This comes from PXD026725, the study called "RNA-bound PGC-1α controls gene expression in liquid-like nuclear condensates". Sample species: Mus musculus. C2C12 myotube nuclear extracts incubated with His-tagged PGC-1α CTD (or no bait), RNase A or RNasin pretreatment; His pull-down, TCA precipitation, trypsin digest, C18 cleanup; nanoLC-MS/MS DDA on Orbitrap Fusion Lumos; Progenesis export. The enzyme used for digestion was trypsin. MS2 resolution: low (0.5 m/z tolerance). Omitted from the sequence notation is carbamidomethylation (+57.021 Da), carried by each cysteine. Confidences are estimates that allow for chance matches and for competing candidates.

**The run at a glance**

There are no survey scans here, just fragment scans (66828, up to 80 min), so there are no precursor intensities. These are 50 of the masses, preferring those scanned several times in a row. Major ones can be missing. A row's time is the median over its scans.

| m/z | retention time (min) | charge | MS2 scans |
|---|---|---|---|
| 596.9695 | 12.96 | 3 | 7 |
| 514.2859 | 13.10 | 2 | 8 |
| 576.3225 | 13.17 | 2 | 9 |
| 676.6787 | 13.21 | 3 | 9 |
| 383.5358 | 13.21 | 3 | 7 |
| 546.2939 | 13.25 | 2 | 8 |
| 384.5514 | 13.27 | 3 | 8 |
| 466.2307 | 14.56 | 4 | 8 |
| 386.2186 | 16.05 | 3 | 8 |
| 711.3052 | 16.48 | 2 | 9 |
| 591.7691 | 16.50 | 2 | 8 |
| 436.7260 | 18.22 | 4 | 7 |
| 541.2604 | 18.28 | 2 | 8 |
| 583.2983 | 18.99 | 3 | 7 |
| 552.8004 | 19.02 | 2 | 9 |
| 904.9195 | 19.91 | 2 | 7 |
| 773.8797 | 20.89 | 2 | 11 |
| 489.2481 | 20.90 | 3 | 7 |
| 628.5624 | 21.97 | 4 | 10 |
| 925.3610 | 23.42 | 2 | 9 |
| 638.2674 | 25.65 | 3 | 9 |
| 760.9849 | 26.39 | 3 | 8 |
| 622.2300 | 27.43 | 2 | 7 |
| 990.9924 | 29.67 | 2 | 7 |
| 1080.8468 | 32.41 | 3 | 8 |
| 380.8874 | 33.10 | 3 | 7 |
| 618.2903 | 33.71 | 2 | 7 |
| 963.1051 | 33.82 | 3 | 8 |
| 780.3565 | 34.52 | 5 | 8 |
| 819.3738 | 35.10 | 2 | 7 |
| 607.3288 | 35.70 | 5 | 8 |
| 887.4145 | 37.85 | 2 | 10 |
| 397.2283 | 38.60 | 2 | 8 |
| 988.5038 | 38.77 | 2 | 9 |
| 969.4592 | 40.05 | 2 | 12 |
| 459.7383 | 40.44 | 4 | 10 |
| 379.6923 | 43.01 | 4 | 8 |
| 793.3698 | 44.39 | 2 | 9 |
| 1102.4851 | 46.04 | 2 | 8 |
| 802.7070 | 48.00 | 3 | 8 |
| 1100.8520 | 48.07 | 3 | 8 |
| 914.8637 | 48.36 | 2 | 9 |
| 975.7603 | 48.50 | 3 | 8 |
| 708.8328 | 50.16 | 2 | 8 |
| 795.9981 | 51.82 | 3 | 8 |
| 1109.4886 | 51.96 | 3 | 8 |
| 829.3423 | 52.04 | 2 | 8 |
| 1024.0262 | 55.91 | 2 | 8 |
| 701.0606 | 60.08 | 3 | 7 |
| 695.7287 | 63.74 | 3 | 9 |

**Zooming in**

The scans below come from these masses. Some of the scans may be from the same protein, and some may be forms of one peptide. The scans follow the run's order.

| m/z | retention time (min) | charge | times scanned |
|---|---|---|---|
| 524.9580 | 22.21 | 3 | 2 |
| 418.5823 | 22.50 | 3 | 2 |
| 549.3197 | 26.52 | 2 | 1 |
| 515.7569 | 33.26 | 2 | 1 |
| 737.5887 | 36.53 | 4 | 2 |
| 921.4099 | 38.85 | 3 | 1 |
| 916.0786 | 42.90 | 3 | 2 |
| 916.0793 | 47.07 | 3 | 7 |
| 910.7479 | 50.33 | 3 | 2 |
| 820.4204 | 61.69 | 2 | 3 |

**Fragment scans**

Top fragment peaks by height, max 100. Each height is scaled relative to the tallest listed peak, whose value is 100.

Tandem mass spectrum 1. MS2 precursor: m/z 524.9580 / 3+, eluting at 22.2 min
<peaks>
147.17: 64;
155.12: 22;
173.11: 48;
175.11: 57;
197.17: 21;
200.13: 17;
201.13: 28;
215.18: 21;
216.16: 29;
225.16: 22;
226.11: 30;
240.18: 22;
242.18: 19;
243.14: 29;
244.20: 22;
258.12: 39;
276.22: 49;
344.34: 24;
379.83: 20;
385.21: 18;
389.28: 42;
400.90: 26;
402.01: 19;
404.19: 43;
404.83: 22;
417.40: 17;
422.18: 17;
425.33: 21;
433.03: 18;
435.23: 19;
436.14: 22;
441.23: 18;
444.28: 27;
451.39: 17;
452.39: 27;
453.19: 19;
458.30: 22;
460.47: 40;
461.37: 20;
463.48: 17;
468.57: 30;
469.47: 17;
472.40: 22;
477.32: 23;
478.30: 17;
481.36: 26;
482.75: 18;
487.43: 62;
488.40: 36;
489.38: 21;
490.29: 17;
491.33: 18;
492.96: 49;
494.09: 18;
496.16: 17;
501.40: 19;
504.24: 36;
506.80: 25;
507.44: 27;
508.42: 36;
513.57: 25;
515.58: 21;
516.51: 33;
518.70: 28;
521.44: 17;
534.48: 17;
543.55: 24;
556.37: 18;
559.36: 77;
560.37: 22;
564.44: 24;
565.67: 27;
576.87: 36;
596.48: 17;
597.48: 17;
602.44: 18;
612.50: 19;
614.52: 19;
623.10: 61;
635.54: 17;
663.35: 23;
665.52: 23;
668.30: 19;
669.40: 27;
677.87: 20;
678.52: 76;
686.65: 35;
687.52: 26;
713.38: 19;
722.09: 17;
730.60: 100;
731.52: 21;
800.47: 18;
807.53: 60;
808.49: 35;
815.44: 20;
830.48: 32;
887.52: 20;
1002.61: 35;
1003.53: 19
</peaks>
Matched peaks: y1 +K at 147.17 | y2 +E at 276.22 | y3 +I at 389.28 | y4 +V at 488.40 | y5 +A at 559.36 | y6 +K at 687.52 | y7++ +A at 379.83 | y8 +E at 887.52 | y9 +D at 1002.61 | y11++ +NK at 623.10 | y13++ +SQ at 730.60 | y13+++ at 487.43 | b2 +LS at 201.13 | b7 at 815.44 | b10++ +AKA at 543.55 | a2 at 173.11 | b6-NH3 or y6-H2O at 669.40 | y5 M+1 at 560.37 | y9 M+1 at 1003.53
Suggested sequence: LSQNKDEAKAVIEK
Confidence: 0.99
Source protein: Poly [ADP-ribose] polymerase 1 (Parp1, P11103)

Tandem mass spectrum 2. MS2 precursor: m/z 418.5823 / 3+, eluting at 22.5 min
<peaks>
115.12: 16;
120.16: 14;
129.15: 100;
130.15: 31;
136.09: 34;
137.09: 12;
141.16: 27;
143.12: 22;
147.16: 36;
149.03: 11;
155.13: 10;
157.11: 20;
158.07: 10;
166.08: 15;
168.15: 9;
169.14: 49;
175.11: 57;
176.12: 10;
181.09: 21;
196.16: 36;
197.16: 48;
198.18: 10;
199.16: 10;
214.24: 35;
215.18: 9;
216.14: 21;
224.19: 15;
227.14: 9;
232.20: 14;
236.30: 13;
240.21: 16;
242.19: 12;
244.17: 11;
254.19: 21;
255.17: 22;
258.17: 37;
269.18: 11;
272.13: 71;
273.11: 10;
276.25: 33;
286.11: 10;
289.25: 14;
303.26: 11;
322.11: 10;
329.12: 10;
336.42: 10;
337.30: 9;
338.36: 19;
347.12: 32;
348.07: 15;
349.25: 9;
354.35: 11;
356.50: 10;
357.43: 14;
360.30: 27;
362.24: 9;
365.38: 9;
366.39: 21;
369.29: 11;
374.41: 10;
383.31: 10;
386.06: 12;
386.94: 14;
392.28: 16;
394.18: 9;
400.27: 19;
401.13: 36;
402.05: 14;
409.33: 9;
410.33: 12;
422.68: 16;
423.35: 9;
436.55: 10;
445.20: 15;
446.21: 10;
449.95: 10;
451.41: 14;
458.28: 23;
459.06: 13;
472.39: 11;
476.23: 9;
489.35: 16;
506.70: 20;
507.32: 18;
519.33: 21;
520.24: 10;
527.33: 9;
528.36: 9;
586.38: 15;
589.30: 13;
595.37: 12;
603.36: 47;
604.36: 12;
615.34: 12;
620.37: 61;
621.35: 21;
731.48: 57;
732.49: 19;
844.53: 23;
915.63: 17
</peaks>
Matched peaks: y1 +R at 175.11 | y2 +K at 303.26 | y3 +G at 360.30 | y4 +E at 489.35 | y5 +N at 603.36 | y6 +K at 731.48 | y6++ at 366.39 | y7 +I at 844.53 | y8 +A at 915.63 | y8++ at 458.28 | b2 +QL at 242.19 | b4 +PA at 410.33 | b7++ +IKN at 383.31 | y1-H2O at 157.11 | b2-H2O at 224.19 | b4-H2O at 392.28 | a2 at 214.24 | y5 M+1 at 604.36 | y6 M+1 at 732.49
Suggested sequence: QLPAIKNEGKR
Confidence: 0.99
Source protein: Poly [ADP-ribose] polymerase 1 (Parp1, P11103)

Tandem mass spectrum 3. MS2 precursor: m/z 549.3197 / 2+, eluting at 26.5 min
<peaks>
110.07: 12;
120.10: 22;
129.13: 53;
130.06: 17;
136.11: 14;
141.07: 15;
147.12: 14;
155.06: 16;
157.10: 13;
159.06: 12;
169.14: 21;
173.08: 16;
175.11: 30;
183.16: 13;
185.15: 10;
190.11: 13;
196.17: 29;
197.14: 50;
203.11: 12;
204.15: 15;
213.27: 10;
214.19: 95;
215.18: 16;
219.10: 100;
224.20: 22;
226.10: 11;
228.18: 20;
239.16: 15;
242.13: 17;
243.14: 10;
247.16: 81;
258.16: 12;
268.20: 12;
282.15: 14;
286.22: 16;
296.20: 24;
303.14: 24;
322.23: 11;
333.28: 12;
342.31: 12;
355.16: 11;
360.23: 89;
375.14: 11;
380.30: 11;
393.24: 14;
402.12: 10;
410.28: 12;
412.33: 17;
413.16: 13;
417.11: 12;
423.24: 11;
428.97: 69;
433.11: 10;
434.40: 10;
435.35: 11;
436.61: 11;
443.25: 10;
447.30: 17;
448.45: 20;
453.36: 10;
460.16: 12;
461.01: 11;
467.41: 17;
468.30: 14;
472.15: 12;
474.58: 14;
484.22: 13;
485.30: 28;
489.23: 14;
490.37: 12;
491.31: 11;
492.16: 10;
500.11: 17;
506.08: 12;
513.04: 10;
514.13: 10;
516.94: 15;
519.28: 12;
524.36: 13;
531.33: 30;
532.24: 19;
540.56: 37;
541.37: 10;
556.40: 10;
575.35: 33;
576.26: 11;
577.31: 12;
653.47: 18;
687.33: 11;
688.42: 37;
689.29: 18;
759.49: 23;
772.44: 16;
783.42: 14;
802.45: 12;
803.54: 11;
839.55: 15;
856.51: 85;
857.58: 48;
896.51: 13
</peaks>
Against scan 2, this peptide measures about 156.10 Da lighter. Recurring here: scan 2's b2 and b4. Shifted by that mass: scan 2's y2 to 147.12 (y1 here), y3 to 204.15 (y2 here), y4 to 333.28 (y3 here), y5 to 447.30 (y4 here), y6 to 575.35 (y5 here).
Matched peaks: y1 +K at 147.12 | y2 +G at 204.15 | y3 +E at 333.28 | y4 +N at 447.30 | y5 +K at 575.35 | y6 +I at 688.42 | y7 +A at 759.49 | y8 +P at 856.51 | y8++ at 428.97 | b2 +QL at 242.13 | b4 +PA at 410.28 | y1-H2O at 129.13 | b2-H2O at 224.20 | b3-NH3 at 322.23 | b4-NH3 at 393.24 | a2 at 214.19 | prec-H2O++ at 540.56 | y5 M+1 at 576.26 | y6 M+1 at 689.29 | y8 M+1 at 857.58
Suggested sequence: QLPAIKNEGK
Confidence: 0.99
Source protein: Poly [ADP-ribose] polymerase 1 (Parp1, P11103)

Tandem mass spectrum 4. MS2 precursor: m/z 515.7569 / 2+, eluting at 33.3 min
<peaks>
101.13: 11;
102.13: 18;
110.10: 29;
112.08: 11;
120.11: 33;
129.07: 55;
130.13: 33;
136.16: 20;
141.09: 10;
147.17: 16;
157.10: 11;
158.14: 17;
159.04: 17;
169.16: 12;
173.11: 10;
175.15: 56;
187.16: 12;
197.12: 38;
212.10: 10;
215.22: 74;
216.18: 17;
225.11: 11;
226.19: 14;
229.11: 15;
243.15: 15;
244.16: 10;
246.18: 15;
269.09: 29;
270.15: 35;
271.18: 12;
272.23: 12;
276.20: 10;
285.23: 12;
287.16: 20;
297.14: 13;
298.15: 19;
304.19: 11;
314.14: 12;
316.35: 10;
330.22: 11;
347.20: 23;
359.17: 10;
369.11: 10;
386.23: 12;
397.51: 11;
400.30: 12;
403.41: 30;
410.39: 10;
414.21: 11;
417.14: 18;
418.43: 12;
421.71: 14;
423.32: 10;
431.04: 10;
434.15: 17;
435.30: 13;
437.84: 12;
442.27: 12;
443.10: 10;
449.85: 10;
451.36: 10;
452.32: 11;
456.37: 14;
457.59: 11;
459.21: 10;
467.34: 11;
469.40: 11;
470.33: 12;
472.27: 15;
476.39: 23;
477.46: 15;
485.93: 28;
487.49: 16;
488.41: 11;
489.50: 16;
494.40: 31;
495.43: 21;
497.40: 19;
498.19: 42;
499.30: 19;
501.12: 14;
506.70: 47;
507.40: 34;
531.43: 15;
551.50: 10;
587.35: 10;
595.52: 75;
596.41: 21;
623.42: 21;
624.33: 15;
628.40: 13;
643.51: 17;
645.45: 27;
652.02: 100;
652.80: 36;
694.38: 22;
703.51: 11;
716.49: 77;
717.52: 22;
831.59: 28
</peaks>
Matched peaks: y1 +R at 175.15 | y2 +E at 304.19 | y3 +L at 417.14 | y4 +N at 531.43 | y5 +N at 645.45 | y6 +A at 716.49 | b3 +QWA at 386.23 | b2-H2O at 297.14 | b2-NH3 at 298.15 | a1 at 101.13 | a2 or y2-NH3 at 287.16 | prec-H2O++ at 506.70 | immonium W at 159.04 | y6 M+1 at 717.52
Suggested sequence: QWANNLER
Confidence: 0.99
Source protein: Zinc finger and SCAN domain-containing protein 21 (Zscan21, Q07231)

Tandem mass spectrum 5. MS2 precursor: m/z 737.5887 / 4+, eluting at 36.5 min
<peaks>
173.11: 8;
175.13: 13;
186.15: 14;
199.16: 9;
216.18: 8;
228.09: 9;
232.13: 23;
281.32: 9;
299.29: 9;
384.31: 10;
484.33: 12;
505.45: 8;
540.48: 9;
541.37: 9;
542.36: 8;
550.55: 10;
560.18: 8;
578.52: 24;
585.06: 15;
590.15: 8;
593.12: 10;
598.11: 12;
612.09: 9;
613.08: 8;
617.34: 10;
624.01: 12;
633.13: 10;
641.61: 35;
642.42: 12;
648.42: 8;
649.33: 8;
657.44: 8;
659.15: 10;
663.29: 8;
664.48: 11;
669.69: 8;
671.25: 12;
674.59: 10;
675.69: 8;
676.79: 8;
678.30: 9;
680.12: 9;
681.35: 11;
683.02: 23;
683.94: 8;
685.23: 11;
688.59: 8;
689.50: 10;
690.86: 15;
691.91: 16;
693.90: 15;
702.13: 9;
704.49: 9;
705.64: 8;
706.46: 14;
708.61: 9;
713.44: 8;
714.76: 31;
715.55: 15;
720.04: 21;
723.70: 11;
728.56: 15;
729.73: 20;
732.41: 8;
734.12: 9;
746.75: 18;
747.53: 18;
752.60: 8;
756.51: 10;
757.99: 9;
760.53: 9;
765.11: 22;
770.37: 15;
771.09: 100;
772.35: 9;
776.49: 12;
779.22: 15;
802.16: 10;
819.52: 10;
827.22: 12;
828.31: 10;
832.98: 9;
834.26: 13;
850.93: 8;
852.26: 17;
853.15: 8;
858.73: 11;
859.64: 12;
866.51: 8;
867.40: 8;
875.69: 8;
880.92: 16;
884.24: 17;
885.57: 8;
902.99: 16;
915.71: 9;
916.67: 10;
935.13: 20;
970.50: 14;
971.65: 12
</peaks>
Matched peaks: y1 +R at 175.13 | y2 +G at 232.13 | y7 at 866.51 | y11++ at 641.61 | y12++ +M(+15.99) at 714.76 | b2 +GK at 186.15 | b3 +L at 299.29 | b9 at 970.50 | b13++ at 760.53 | y5-H2O at 648.42
Suggested sequence: GKLIEAEDNM(+15.99)NCQM(+15.99)SNITVTYRDGR
Confidence: 0.99
Source protein: Small nuclear ribonucleoprotein Sm D3 (Snrpd3, P62320)

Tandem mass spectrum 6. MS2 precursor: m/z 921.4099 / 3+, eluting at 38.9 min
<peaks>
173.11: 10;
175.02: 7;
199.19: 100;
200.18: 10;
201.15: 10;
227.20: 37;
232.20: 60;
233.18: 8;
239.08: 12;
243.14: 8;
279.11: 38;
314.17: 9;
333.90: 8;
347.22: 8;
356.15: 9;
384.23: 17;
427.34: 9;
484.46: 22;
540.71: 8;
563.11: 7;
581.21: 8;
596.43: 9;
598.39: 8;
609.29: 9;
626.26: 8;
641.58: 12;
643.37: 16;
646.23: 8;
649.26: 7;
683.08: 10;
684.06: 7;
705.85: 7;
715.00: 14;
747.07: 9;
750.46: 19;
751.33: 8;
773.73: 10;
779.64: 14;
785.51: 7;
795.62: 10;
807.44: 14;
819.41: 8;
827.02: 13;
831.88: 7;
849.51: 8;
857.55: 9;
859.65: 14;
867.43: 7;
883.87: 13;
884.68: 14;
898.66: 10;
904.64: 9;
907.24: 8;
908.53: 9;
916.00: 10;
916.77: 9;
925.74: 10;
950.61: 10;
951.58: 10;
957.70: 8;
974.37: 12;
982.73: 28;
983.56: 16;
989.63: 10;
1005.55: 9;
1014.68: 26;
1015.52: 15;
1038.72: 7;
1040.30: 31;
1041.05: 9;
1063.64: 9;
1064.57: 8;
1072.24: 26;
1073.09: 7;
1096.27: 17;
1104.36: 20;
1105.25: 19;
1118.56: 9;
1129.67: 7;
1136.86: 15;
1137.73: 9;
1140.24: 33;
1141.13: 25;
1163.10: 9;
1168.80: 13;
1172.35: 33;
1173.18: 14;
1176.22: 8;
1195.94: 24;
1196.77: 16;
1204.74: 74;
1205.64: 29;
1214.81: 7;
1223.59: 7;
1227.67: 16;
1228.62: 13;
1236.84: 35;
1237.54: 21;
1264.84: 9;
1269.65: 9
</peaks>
Compared with scan 5, this peptide measures about 185.12 Da lighter. Recurring here: that scan's y1, y2, y11++ and y12++. Shifted by that mass: scan 5's b9 to 785.51 (b7 here).
Matched peaks: y1 +R at 175.02 | y2 +G at 232.20 | y3 +D at 347.22 | y5++ +YR at 333.90 | y8++ +TVT at 484.46 | y11++ +SNI at 641.58 | y12++ +M(+15.99) at 715.00 | y15++ +NCQ at 916.00 | y18++ +DNM(+15.99) at 1104.36 | y19++ +E at 1168.80 | b2 +LI at 227.20 | b3 +E at 356.15 | b4 +A at 427.34 | b7 +EDN at 785.51 | b15++ at 898.66 | y5-NH3 at 649.26 | y12-H2O++ at 705.85 | b18-H2O++ at 1040.30 | a2 at 199.19 | y16++ or b17-H2O++ at 989.63
Suggested sequence: LIEAEDNM(+15.99)NCQM(+15.99)SNITVTYRDGR
Confidence: 0.99
Source protein: Small nuclear ribonucleoprotein Sm D3 (Snrpd3, P62320)

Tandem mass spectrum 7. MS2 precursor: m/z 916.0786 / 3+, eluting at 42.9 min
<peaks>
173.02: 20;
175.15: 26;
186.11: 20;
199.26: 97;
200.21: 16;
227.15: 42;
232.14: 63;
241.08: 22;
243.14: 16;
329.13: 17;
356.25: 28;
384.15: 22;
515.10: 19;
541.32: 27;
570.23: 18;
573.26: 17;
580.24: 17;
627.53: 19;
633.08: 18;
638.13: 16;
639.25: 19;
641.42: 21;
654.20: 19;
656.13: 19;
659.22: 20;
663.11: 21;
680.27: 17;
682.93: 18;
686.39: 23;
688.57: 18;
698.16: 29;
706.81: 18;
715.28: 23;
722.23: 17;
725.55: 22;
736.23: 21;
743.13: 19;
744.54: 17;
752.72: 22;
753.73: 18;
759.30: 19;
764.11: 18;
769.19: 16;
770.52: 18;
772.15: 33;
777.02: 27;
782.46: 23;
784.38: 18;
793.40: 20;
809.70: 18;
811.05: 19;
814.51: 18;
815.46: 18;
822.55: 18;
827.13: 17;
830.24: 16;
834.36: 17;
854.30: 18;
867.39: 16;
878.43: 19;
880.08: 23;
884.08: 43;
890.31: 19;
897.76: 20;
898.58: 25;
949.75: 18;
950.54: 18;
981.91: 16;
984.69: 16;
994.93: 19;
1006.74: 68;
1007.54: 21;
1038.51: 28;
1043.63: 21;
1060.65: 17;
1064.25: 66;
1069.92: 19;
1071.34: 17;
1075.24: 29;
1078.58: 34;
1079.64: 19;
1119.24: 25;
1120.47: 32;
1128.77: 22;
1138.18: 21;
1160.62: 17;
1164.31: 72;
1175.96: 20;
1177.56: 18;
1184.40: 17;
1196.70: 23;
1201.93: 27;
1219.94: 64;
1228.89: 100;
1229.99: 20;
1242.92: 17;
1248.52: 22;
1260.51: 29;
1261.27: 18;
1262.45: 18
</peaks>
Relative to scan 6, this peptide measures about 15.99 Da lighter. Shared peaks include scan 6's b2, b3, y1, y2 and y11++. Shifted by that mass, divided by the ion's charge: that scan's b15++ to 890.31, y12++ to 706.81, y19++ to 1160.62.
Matched peaks: y1 +R at 175.15 | y2 +G at 232.14 | y11++ at 641.42 | y12++ +M at 706.81 | y17++ at 1038.51 | y19++ +ED at 1160.62 | y21++ +EA at 1260.51 | b2 +LI at 227.15 | b3 +E at 356.25 | b13++ at 777.02 | b15++ +NI at 890.31 | y3-H2O at 329.13 | a2 at 199.26
Suggested sequence: LIEAEDNM(+15.99)NCQMSNITVTYRDGR
Confidence: 0.85
Next best: LIEAEDNMNCQM(+15.99)SNITVTYRDGR, probability 0.15
Positional isomers that this scan does not fully resolve.
Source protein: Small nuclear ribonucleoprotein Sm D3 (Snrpd3, P62320)

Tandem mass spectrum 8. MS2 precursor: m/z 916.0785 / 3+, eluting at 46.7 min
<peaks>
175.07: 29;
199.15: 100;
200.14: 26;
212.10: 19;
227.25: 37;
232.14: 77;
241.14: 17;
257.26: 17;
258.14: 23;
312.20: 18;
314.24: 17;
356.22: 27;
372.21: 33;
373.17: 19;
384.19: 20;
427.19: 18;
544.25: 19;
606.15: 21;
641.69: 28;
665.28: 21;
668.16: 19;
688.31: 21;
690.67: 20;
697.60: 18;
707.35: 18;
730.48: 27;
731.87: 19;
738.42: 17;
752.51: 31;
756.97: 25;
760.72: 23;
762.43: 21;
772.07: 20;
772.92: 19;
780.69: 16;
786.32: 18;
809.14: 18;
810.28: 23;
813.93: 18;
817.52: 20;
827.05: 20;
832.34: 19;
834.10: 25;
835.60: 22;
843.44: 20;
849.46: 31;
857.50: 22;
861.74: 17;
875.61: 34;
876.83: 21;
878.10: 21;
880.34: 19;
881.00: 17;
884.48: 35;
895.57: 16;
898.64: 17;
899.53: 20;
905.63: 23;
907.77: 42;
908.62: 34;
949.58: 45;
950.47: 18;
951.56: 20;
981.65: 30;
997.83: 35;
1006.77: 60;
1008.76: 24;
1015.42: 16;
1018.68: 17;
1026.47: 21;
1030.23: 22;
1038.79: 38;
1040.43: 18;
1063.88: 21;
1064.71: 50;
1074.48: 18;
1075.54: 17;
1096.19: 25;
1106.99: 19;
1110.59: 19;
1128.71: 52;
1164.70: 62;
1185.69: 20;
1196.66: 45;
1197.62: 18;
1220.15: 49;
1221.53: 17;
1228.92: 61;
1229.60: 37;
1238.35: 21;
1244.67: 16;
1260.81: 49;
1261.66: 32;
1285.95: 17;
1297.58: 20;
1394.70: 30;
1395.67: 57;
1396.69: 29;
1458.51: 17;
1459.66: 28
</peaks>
The same precursor as scan 7, but 4 min later. Shared peaks include that scan's b2, b3, y1, y2, y11++, y17++ and y21++.
Matched peaks: y1 +R at 175.07 | y2 +G at 232.14 | y11++ at 641.69 | y12++ +M at 707.35 | y15++ +NCQ at 907.77 | y16++ +M(+15.99) at 981.65 | y17++ +N at 1038.79 | y18++ +D at 1096.19 | y21++ +EAE at 1260.81 | b2 +LI at 227.25 | b3 +E at 356.22 | b4 +A at 427.19 | b11++ at 668.16 | b14++ +MSN at 834.10 | a2 at 199.15
Suggested sequence: LIEAEDNM(+15.99)NCQMSNITVTYRDGR
Confidence: 0.95
Source protein: Small nuclear ribonucleoprotein Sm D3 (Snrpd3, P62320)

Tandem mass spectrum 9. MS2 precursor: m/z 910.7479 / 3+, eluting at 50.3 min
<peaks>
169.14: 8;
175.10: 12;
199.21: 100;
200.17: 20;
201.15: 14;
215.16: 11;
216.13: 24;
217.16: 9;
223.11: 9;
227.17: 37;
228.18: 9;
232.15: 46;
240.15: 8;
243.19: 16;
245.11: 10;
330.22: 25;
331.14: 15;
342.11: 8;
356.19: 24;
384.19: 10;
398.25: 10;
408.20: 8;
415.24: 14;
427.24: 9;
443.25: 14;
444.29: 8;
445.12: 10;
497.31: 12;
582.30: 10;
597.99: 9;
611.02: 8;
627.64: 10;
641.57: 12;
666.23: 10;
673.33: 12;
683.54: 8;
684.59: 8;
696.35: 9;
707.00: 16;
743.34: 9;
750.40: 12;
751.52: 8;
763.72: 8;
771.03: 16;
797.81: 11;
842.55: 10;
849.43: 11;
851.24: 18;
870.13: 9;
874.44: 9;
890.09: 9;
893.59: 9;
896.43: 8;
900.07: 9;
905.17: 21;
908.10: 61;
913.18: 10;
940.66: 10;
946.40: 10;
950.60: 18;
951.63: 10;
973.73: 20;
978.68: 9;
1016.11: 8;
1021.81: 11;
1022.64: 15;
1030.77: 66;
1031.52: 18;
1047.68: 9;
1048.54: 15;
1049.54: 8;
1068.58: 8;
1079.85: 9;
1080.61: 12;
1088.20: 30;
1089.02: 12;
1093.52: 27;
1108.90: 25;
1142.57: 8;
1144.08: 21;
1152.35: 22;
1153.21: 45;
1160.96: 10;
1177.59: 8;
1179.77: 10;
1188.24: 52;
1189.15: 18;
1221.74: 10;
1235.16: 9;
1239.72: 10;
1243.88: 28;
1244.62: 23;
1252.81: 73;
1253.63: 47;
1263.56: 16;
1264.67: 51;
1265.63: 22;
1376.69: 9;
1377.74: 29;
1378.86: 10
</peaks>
Against scan 8, the neutral mass is about 15.99 Da lighter. Recurring here: scan 8's b2, b3, b4, y1, y2, y11++, y12++ and y15++. Shifted by that mass, divided by the ion's charge: scan 8's y17++ to 1030.77, y18++ to 1088.20, y21++ to 1252.81.
Matched peaks: y1 +R at 175.10 | y2 +G at 232.15 | y5 +YRD at 666.23 | y9 at 1080.61 | y10++ +N at 597.99 | y11++ +S at 641.57 | y12++ +M at 707.00 | y13++ +Q at 771.03 | y14++ +C at 851.24 | y15++ +N at 908.10 | y17++ +NM at 1030.77 | y18++ +D at 1088.20 | y20++ +AE at 1188.24 | y21++ +E at 1252.81 | b2 +LI at 227.17 | b3 +E at 356.19 | b4 +A at 427.24 | y2-NH3 at 215.16 | y6-NH3 at 750.40 | y7-NH3 at 849.43 | y10-NH3 at 1177.59 | a2 at 199.21 | y16++ or b17-H2O++ at 973.73
Suggested sequence: LIEAEDNMNCQMSNITVTYRDGR
Confidence: 0.99
Source protein: Small nuclear ribonucleoprotein Sm D3 (Snrpd3, P62320)

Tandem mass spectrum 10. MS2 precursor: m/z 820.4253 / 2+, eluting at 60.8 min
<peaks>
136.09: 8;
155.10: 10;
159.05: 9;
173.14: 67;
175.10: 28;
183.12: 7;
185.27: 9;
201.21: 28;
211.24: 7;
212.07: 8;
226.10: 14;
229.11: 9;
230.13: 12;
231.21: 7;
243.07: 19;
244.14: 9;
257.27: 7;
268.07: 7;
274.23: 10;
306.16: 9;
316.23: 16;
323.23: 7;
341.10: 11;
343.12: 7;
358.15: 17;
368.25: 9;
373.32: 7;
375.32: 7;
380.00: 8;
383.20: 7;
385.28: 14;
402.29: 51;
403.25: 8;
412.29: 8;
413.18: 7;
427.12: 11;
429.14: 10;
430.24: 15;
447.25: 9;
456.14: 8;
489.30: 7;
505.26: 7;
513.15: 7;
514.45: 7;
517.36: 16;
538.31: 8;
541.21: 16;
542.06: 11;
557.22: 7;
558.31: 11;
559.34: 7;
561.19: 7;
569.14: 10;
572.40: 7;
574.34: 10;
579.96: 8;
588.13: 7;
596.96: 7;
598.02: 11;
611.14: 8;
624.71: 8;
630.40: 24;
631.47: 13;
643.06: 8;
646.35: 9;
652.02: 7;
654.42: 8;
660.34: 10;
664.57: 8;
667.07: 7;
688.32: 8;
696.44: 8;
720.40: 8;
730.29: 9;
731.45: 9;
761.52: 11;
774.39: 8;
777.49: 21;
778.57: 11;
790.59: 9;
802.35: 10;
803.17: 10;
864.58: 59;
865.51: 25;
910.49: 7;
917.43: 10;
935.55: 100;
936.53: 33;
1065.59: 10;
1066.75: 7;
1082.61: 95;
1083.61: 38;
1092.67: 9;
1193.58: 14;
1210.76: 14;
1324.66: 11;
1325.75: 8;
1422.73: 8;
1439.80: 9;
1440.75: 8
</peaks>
Matched peaks: y10 at 1210.76 | y11 +D at 1325.75 | b2 +AT at 173.14 | b5 +AAD at 430.24 | b6 +S at 517.36 | b7 +L at 630.40 | b8 +F at 777.49 | y5-H2O at 574.34 | y10-H2O++ at 596.96 | b2-H2O at 155.10 | b5-H2O at 412.29 | a5 at 402.29 | a6 at 489.30 | b8 M+1 at 778.57
Suggested sequence: ATAADSLFDRQGFLK
Confidence: 0.99
Source protein: DENN domain-containing protein 4C (Dennd4c, A6H8H2)

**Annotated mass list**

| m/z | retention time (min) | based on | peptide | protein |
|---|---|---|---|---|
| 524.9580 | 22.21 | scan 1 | LSQNKDEAKAVIEK | Parp1 |
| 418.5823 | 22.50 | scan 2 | QLPAIKNEGKR | Parp1 |
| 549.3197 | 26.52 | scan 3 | QLPAIKNEGK | Parp1 |
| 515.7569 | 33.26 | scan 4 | QWANNLER | Zscan21 |
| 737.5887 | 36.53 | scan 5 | GKLIEAEDNM(+15.99)NCQM(+15.99)SNITVTYRDGR | Snrpd3 |
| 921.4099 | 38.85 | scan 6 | LIEAEDNM(+15.99)NCQM(+15.99)SNITVTYRDGR | Snrpd3 |
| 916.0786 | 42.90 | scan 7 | LIEAEDNM(+15.99)NCQMSNITVTYRDGR (site uncertain) | Snrpd3 |
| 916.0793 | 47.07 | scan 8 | LIEAEDNM(+15.99)NCQMSNITVTYRDGR | Snrpd3 |
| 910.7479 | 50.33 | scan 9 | LIEAEDNMNCQMSNITVTYRDGR | Snrpd3 |
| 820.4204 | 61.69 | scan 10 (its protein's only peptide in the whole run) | ATAADSLFDRQGFLK | Dennd4c (rests on one peptide) |

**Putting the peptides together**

- Scans 1, 2 and 3: 3 peptides of Poly [ADP-ribose] polymerase 1 (Parp1, P11103). These scans cover residues 198-208 and 401-414 of its 1013 residues.
- Scans 5, 6, 7, 8 and 9: 2 peptides of Small nuclear ribonucleoprotein Sm D3 (Snrpd3, P62320). These scans cover residues 30-54 of its 126 residues.